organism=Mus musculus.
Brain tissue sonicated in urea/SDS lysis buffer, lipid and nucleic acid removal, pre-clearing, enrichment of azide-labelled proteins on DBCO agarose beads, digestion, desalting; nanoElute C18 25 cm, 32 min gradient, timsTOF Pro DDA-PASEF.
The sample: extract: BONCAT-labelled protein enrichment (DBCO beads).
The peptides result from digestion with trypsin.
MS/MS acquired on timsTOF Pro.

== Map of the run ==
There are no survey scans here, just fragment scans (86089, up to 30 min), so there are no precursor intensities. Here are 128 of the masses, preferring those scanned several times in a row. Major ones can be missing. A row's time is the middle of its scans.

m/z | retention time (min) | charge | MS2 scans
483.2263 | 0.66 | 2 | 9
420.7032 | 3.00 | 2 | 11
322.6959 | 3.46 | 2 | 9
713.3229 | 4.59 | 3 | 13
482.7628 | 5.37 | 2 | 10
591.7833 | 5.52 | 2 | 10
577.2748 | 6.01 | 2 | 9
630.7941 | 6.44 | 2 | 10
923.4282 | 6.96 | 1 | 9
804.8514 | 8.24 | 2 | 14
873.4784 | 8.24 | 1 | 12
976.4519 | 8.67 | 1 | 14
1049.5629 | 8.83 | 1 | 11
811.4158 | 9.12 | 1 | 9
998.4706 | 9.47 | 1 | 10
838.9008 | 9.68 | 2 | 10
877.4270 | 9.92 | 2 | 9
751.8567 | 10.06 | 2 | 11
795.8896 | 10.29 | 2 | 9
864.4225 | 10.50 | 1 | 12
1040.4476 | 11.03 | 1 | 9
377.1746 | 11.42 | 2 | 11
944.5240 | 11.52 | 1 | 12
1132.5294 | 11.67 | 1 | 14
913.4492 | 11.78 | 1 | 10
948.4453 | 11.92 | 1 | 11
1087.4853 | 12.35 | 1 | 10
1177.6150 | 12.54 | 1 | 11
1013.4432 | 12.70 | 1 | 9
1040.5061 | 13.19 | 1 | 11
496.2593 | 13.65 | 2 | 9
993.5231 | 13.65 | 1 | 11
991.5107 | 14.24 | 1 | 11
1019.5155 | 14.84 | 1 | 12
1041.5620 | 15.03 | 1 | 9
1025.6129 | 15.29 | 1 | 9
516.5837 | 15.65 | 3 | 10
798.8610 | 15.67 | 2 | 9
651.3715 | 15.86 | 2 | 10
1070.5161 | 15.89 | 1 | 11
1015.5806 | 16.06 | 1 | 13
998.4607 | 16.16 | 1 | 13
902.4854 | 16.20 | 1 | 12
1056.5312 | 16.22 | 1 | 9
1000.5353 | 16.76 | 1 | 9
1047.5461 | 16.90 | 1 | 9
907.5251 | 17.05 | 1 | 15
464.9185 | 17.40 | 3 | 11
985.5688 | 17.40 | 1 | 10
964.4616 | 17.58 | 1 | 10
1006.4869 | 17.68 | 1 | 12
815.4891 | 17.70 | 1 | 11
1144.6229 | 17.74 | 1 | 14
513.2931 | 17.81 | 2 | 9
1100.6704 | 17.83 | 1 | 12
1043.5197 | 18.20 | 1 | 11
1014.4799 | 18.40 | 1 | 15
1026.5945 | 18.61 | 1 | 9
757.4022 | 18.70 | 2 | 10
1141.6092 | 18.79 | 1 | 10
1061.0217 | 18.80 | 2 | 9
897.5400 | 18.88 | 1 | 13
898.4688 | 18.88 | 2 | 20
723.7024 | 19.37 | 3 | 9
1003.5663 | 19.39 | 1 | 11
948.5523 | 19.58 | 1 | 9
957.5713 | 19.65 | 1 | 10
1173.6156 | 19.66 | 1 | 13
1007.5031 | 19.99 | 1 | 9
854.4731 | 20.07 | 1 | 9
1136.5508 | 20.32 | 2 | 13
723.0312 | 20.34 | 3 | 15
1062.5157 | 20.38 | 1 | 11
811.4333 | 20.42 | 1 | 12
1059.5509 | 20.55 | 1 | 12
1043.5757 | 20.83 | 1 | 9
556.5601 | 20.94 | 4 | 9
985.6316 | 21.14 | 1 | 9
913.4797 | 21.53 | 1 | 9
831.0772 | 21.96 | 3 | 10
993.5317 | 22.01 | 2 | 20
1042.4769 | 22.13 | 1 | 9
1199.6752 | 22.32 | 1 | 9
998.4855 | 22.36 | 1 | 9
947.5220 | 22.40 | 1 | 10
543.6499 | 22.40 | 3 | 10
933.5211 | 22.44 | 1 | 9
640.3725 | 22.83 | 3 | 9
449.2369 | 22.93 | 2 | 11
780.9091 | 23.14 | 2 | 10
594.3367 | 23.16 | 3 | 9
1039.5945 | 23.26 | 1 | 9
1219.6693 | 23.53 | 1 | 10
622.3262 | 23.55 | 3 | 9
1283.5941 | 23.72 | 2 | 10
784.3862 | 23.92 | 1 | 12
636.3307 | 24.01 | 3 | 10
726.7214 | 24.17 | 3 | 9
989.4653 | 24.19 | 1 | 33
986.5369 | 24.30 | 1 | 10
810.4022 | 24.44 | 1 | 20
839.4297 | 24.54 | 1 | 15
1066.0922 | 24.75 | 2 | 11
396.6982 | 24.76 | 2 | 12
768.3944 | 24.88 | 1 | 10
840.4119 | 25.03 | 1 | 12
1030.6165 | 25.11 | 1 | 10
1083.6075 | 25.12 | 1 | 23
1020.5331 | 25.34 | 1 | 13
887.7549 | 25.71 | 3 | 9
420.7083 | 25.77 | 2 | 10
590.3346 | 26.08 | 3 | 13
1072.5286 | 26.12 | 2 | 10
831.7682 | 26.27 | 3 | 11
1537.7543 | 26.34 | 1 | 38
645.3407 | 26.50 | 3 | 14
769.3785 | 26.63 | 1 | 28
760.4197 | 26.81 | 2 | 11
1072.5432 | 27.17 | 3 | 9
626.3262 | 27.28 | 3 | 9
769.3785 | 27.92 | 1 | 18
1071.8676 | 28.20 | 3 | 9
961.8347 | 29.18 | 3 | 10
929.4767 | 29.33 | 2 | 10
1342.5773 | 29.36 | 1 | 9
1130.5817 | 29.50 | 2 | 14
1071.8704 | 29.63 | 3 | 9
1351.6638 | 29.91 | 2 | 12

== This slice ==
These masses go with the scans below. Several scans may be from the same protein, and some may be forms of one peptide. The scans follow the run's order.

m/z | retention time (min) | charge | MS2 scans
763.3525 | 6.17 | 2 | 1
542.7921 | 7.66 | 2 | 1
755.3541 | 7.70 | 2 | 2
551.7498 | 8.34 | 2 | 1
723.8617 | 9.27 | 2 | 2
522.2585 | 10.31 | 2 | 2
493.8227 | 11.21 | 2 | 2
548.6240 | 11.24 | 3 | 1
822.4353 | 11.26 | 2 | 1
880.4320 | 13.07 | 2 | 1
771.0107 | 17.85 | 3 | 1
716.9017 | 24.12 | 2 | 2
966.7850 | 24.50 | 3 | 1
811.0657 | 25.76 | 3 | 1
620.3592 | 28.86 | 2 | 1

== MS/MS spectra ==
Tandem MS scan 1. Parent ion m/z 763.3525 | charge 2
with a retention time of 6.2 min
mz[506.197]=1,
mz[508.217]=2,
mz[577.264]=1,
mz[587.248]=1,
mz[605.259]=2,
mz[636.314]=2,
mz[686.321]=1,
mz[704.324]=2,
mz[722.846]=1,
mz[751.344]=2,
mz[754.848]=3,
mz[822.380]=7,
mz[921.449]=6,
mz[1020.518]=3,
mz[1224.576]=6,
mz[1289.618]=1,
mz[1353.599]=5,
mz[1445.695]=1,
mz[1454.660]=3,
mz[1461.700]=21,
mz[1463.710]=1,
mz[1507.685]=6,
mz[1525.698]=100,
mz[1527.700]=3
Annotated peaks: y(4) = 508.22 | y(5) = 636.31 | y(6) = 751.34 | y(7) = 822.38 | y(8) = 921.45 | y(9) = 1020.52 | y(11) = 1224.58 | y(12) = 1353.60 | y(13) = 1454.66 | b(5) = 506.20 | b(6) = 605.26 | b(7) = 704.32 | y(12)-64 = 1289.62 | b(6)-18 = 587.25 | b(7)-18 = 686.32 | a(6) = 577.26 | prec-17^2 = 754.85 | prec = 1525.70
Candidate peptides: {"ATEGM(+15.99)VVADKNC(+57.02)SK": "almost certain, 99%"}

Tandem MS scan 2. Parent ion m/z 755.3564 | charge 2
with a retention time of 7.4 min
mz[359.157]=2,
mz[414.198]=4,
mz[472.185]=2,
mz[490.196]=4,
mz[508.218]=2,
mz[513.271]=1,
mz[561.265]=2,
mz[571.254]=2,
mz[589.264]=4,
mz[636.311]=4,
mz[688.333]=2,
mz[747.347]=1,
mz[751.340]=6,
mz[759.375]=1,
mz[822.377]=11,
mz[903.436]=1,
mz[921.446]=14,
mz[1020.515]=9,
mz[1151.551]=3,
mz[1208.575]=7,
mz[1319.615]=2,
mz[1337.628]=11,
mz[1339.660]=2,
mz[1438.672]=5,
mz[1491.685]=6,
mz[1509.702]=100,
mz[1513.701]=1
Relative to scan 1, the neutral mass is about 15.99 Da lighter. Shared peaks include that scan's y(4), y(5), y(6), y(7), y(8) and y(9). Shifted by that mass: scan 1's b(5) to 490.20, b(6) to 589.26, b(7) to 688.33, y(11) to 1208.58, y(12) to 1337.63.
Annotated peaks: y(4) = 508.22 | y(5) = 636.31 | y(6) = 751.34 | y(7) = 822.38 | y(8) = 921.45 | y(9) = 1020.52 | y(10) = 1151.55 | y(11) = 1208.58 | y(12) = 1337.63 | y(13) = 1438.67 | b(4) = 359.16 | b(5) = 490.20 | b(6) = 589.26 | b(7) = 688.33 | b(8) = 759.38 | y(8)-18 = 903.44 | y(12)-18 = 1319.62 | b(5)-18 = 472.19 | b(6)-18 = 571.25 | prec = 1509.70
Candidate peptides: {"ATEGMVVADKNC(+57.02)SK": "almost certain, 99%"}

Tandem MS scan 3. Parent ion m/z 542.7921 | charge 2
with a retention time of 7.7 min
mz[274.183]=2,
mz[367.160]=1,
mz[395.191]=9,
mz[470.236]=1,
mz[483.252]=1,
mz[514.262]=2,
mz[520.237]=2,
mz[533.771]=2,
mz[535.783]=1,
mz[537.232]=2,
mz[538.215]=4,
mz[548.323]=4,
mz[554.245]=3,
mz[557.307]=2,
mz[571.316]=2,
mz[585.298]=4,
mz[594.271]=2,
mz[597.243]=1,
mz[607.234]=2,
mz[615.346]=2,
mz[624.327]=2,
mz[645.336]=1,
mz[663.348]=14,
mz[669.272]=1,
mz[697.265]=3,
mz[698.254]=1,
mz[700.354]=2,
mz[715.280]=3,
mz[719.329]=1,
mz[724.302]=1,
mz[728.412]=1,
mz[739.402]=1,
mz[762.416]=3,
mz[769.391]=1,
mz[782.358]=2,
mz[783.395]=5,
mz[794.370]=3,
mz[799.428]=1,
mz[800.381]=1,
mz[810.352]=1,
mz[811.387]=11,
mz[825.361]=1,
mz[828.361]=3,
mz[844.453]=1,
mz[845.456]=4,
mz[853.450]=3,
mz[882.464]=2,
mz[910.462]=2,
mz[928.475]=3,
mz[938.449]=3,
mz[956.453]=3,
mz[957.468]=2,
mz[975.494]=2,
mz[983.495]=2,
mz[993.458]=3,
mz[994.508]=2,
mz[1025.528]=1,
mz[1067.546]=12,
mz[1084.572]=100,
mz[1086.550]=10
Annotated peaks: y(2) = 274.18 | y(5) = 571.32 | y(6) = 700.35 | y(7) = 799.43 | y(8) = 928.48 | b(4) = 514.26 | b(5) = 585.30 | b(7) = 811.39 | b(8) = 910.46 | y(4)-17 = 483.25 | b(7)-17 = 794.37 | a(7) = 783.40 | a(8) = 882.46 | prec = 1084.57
Candidate peptides: {"REVEAPEVR": "highly likely, 90%"}

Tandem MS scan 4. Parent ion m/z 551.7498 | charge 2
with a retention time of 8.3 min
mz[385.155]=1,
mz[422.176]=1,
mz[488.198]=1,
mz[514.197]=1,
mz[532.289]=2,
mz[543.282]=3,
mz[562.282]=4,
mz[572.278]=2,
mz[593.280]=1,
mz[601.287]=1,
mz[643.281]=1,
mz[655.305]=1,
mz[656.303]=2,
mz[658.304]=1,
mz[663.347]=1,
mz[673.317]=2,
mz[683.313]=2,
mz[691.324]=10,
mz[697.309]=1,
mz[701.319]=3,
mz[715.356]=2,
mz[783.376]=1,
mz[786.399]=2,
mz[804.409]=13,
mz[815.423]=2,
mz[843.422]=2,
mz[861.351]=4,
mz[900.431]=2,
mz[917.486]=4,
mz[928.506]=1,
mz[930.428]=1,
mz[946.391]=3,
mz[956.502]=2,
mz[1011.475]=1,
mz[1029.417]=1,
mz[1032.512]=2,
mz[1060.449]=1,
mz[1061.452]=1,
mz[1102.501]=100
Annotated peaks: b(3) = 385.16 | b(4) = 514.20 | y(4)-17 = 572.28 | y(5)-17 = 701.32 | y(6)-17 = 861.35 | prec = 1102.50
Candidate peptides: {"(-17.03)-QLC(+57.02)EEERR": "highly likely, 90%"}

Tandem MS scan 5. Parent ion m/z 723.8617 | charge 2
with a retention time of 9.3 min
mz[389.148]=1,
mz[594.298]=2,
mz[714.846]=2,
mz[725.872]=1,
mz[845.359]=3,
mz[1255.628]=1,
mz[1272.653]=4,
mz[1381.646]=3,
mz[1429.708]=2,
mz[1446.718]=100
Annotated peaks: y(11) = 1272.65 | y(11)-17 = 1255.63 | prec-18^2 = 714.85 | prec = 1446.72
Candidate peptides: {"SSPSEVSLEAERR": "about even, 60%", "anything else": "about even, 40%"}

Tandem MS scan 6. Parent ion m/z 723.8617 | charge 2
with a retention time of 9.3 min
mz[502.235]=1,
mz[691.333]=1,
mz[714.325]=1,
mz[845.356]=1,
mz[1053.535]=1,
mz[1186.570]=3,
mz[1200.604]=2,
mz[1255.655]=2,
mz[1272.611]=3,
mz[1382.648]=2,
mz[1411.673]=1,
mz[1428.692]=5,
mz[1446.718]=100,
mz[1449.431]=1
Annotated peaks: b(12) = 1272.61 | prec = 1446.72
Candidate peptides: {"SSPSEVSLEAERR": "about even, 60%", "anything else": "about even, 40%"}

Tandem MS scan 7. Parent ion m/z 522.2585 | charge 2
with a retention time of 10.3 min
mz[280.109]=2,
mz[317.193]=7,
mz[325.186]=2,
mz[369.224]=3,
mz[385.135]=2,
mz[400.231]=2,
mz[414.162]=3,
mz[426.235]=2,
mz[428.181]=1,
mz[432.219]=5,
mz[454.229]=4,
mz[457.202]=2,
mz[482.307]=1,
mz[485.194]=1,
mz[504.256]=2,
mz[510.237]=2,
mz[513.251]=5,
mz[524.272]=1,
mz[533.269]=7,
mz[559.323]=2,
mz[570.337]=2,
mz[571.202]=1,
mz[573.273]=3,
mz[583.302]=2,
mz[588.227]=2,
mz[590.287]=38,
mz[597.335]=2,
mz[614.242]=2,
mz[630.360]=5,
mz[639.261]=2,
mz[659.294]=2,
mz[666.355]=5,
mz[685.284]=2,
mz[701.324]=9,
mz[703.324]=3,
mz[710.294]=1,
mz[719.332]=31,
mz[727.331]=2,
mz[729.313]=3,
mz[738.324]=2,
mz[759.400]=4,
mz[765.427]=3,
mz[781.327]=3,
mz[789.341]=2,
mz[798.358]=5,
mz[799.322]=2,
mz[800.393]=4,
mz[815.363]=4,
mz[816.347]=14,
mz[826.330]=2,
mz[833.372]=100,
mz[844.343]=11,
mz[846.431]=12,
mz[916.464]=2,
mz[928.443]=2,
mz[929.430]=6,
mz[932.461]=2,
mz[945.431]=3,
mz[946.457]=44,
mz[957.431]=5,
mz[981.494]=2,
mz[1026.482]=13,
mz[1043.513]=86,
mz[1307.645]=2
Annotated peaks: y(3) = 317.19 | y(4) = 432.22 | y(5) = 533.27 | y(6) = 590.29 | y(7) = 719.33 | y(8) = 833.37 | y(9) = 946.46 | b(3) = 325.19 | b(4) = 454.23 | b(7) = 727.33 | b(8) = 798.36 | y(7)-18 = 701.32 | y(8)-18 = 815.36 | y(8)-17 = 816.35 | y(9)-18 = 928.44 | y(9)-17 = 929.43 | b(7)-17 = 710.29 | b(8)-17 = 781.33 | a(4) = 426.24 | prec-18^2 = 513.25 | prec = 1043.51
Candidate peptides: {"PLNEGTDAAR": "almost certain, 99%"}

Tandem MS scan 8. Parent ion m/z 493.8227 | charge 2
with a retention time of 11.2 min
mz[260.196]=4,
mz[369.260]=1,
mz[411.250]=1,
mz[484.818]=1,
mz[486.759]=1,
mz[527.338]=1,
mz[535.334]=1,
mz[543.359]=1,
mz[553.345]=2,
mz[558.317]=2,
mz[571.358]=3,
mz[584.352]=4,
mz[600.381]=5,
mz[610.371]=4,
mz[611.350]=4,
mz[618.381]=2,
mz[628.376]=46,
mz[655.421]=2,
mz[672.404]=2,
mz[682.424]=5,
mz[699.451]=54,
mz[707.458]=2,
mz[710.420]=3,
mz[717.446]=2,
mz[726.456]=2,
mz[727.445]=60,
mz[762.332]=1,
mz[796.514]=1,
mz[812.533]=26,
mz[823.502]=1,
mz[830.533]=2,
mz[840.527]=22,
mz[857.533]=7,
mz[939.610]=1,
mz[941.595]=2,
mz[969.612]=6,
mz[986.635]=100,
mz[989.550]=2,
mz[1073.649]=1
Annotated peaks: y(2) = 260.20 | y(6) = 618.38 | y(7) = 717.45 | y(8) = 830.53 | b(3) = 369.26 | b(5) = 571.36 | b(6) = 628.38 | b(7) = 727.45 | b(8) = 840.53 | b(5)-18 = 553.35 | b(6)-18 = 610.37 | b(6)-17 = 611.35 | b(7)-17 = 710.42 | b(8)-17 = 823.50 | a(5) = 543.36 | a(6) = 600.38 | a(7) = 699.45 | a(8) = 812.53 | prec-18^2 = 484.82 | prec = 986.64
Candidate peptides: {"RLVTTGVLK": "almost certain, 99%"}

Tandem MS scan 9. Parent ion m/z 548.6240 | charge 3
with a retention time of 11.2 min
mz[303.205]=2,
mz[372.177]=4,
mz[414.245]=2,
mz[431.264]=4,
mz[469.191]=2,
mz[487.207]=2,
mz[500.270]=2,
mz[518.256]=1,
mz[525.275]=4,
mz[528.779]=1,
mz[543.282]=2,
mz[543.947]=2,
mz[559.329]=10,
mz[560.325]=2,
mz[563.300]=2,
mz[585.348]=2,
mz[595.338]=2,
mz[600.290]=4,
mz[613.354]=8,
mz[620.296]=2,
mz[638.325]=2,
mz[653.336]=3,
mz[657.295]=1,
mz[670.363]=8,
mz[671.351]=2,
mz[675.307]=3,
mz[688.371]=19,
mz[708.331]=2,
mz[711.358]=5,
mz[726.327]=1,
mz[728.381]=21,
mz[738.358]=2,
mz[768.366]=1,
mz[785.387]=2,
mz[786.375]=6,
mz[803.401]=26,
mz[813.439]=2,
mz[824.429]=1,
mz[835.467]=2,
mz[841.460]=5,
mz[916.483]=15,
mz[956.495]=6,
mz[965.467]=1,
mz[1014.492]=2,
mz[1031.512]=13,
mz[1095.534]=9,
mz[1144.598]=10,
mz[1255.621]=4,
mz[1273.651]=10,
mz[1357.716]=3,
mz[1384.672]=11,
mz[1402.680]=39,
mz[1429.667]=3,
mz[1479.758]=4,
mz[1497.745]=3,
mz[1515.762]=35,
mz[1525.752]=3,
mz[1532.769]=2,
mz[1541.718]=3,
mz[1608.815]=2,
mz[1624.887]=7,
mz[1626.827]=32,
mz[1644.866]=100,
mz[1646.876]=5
Annotated peaks: y(4) = 559.33 | y(5) = 688.37 | y(6) = 803.40 | y(7) = 916.48 | y(8) = 1031.51 | y(9) = 1144.60 | y(10) = 1273.65 | y(11) = 1402.68 | y(12) = 1515.76 | b(4) = 500.27 | b(5) = 613.35 | b(6) = 728.38 | b(7) = 841.46 | b(8) = 956.50 | b(12) = 1497.75 | y(3)-17 = 414.25 | y(5)-18 = 670.36 | y(5)-17 = 671.35 | y(6)-18 = 785.39 | y(6)-17 = 786.38 | y(8)-17 = 1014.49 | y(10)-18 = 1255.62 | y(11)-18 = 1384.67 | b(5)-18 = 595.34 | b(6)-17 = 711.36 | b(7)-17 = 824.43 | b(12)-18 = 1479.76 | int. LEE = 372.18
Candidate peptides: {"KLEELDLDEQQRK": "almost certain, 99%"}

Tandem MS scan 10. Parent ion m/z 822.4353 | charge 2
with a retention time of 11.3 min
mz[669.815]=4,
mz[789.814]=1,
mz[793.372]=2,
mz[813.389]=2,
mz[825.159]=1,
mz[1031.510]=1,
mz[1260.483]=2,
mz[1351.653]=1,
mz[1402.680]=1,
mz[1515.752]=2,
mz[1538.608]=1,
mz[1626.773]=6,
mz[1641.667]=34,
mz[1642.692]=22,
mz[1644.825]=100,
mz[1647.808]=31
The same neutral mass as scan 9, in a different charge state and at about the same time. Recurring here: that scan's y(8), y(11) and y(12).
Annotated peaks: y(8) = 1031.51 | y(11) = 1402.68 | y(12) = 1515.75
Candidate peptides: {"KLEELDLDEQQRK": "highly likely, 90%"}

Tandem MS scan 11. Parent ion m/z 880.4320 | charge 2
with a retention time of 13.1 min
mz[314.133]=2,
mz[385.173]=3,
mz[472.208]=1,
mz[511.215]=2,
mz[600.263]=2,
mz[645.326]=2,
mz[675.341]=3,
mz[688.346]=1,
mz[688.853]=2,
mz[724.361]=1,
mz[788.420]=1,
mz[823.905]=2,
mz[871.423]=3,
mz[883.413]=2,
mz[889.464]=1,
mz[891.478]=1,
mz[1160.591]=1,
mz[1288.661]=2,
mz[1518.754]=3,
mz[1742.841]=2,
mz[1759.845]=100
Annotated peaks: y(6) = 675.34 | y(7) = 788.42 | y(8) = 889.46 | y(11) = 1160.59 | y(13) = 1288.66 | y(14)^2 = 688.35 | y(17)^2 = 823.91 | b(3) = 314.13 | b(4) = 385.17 | b(5) = 472.21 | b(7) = 600.26 | b(6)-18 = 511.22 | prec-18^2 = 871.42 | prec = 1759.85 | y(14)^2 M+1 = 688.85
Candidate peptides: {"(+42.01)-AEAASGAGDVTLEGERGK": "highly likely, 90%"}

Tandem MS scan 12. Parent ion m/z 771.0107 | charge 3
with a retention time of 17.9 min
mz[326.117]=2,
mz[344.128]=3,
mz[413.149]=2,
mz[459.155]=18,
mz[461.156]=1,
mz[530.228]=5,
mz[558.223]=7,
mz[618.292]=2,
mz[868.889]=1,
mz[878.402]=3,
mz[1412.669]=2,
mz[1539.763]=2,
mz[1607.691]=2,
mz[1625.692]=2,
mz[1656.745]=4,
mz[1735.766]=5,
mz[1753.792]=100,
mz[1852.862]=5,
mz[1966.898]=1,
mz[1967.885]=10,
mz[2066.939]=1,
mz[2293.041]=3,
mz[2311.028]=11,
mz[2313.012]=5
Annotated peaks: y(12) = 1412.67 | y(14) = 1656.75 | y(15) = 1753.79 | y(16) = 1852.86 | y(17) = 1967.89 | y(18) = 2066.94 | b(3) = 344.13 | b(4) = 459.16 | b(5) = 558.22 | y(15)-17^2 = 868.89 | b(3)-18 = 326.12 | a(5) = 530.23
Candidate peptides: {"C(+39.99)TVDVPEDLREAC(+57.02)ANENAHK": "about even, 40%", "anything else": "about even, 60%"}

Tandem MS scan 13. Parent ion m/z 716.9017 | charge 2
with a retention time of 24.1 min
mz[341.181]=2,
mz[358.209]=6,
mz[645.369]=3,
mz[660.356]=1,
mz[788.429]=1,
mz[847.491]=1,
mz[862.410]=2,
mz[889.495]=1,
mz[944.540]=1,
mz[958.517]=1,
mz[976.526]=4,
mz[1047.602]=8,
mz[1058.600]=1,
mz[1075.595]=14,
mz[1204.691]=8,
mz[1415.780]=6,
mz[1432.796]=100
Annotated peaks: y(3) = 358.21 | y(7) = 788.43 | y(8) = 944.54 | y(10) = 1204.69 | y(11)^2 = 660.36 | b(5) = 645.37 | b(7) = 889.50 | b(8) = 976.53 | b(9) = 1075.60 | y(3)-17 = 341.18 | b(8)-18 = 958.52 | a(9) = 1047.60 | prec = 1432.80
Candidate peptides: {"LDFLRPFSVPNK": "almost certain, 99%"}

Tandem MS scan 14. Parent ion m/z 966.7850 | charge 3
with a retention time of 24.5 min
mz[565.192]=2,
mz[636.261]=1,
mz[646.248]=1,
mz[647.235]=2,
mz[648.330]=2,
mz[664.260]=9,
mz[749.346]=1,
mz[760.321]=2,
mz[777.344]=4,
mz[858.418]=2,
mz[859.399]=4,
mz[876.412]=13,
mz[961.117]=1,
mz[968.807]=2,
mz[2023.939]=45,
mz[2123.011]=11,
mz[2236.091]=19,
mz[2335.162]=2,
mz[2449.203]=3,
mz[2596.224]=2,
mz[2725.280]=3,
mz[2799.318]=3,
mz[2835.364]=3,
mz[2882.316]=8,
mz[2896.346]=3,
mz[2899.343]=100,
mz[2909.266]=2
Annotated peaks: none
Candidate peptides: no reliable match
Seems to contain ions of: SSEM(+15.99)NVLVPQDDDYREFPIPEQFK/3 at m/z 967.12, with b(5) = 565.19 | b(6) = 664.26 | b(7) = 777.34 | b(8) = 876.41 | y(16) = 2023.94 | y(17) = 2123.01 | y(18) = 2236.09 | y(19) = 2335.16 | y(20) = 2449.20 | y(21) = 2596.22 | y(22) = 2725.28

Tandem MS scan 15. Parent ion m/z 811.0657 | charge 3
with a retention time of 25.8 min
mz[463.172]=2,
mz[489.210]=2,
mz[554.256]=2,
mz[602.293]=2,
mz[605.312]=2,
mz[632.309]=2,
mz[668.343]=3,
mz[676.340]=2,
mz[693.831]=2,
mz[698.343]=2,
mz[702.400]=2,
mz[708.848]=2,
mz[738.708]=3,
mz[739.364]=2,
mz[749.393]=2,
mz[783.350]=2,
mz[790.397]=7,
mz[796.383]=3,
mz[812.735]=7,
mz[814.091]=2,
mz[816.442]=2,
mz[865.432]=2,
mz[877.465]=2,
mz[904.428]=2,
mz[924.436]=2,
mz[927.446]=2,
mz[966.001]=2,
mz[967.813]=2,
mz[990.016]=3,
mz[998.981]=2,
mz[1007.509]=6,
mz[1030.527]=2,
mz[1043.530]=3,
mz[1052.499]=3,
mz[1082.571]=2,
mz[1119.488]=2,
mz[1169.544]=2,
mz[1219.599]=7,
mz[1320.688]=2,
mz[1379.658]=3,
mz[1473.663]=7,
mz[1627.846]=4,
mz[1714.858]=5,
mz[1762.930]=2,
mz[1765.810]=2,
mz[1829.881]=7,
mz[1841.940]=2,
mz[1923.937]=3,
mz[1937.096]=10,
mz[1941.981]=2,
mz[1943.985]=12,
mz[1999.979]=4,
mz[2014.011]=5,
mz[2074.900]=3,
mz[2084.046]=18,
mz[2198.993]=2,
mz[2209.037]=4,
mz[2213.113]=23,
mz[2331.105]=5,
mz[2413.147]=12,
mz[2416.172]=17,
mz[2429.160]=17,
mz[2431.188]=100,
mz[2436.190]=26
Annotated peaks: y(14) = 1627.85 | y(15) = 1714.86 | y(16) = 1829.88 | y(18) = 2014.01 | y(18)^2 = 1007.51 | y(20) = 2213.11 | b(5) = 489.21 | b(6) = 602.29 | y(6)-17 = 676.34 | prec = 2431.19
Candidate peptides: {"AM(+15.99)QAALDSIVC(+57.02)HTPLNNLGFSR": "highly likely, 90%"}

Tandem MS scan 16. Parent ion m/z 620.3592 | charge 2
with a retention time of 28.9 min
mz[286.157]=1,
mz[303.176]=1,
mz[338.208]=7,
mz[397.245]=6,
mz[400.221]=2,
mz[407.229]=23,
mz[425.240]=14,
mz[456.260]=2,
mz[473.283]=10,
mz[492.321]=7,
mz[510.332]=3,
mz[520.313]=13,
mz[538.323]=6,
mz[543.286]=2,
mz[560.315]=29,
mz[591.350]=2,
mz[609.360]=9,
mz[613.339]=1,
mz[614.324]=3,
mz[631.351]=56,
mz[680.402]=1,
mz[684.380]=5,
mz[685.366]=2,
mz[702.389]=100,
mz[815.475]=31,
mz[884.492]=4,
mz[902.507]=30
Annotated peaks: y(2) = 303.18 | y(4) = 473.28 | y(5) = 560.32 | y(6) = 631.35 | y(7) = 702.39 | y(8) = 815.48 | y(9) = 902.51 | b(3) = 338.21 | b(4) = 425.24 | b(5) = 538.32 | b(6) = 609.36 | b(7) = 680.40 | y(4)-17 = 456.26 | y(5)-17 = 543.29 | y(6)-18 = 613.34 | y(6)-17 = 614.32 | y(7)-18 = 684.38 | y(7)-17 = 685.37 | y(9)-18 = 884.49 | b(4)-18 = 407.23 | b(5)-18 = 520.31 | b(6)-18 = 591.35 | a(4) = 397.25 | a(5) = 510.33
Candidate peptides: {"(-17.03)-QLLSLAASGLQR": "almost certain, 99%"}

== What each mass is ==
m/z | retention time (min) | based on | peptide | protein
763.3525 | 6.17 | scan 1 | ATEGM(+15.99)VVADKNC(+57.02)SK | Psmb7
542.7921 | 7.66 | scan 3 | REVEAPEVR | Trappc14
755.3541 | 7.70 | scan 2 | ATEGMVVADKNC(+57.02)SK | Psmb7
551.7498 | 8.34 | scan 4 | (-17.03)-QLC(+57.02)EEERR | Trappc14
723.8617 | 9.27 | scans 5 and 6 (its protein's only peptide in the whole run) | SSPSEVSLEAERR (uncertain) | Tmem63c, if the peptide is right (rests on one peptide)
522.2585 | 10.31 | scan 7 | PLNEGTDAAR | Syngr1
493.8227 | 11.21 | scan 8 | RLVTTGVLK | H1-0
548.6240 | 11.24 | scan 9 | KLEELDLDEQQRK | Map2k2
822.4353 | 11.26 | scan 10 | KLEELDLDEQQRK | Map2k2
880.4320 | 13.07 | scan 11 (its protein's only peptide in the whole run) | (+42.01)-AEAASGAGDVTLEGERGK | Ano8 (rests on one peptide)
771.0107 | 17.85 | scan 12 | C(+39.99)TVDVPEDLREAC(+57.02)ANENAHK (only a guess) | Fxr1, if the peptide is right
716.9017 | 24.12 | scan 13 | LDFLRPFSVPNK | Psmb7
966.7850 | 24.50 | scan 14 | no label | -
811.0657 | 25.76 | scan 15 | AM(+15.99)QAALDSIVC(+57.02)HTPLNNLGFSR | Trappc14
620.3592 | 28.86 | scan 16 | (-17.03)-QLLSLAASGLQR | Nup58

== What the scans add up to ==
- Scans 1, 2 and 13: 2 peptides of Proteasome subunit beta type-7 (Psmb7, P70195). These scans cover residues 63-76 and 226-237 of its 277 residues.
- Scans 3, 4 and 15: 3 peptides of Trafficking protein particle complex subunit 14 (Trappc14, Q3UTZ3). These scans cover residues 177-185 and 416-445 of its 580 residues.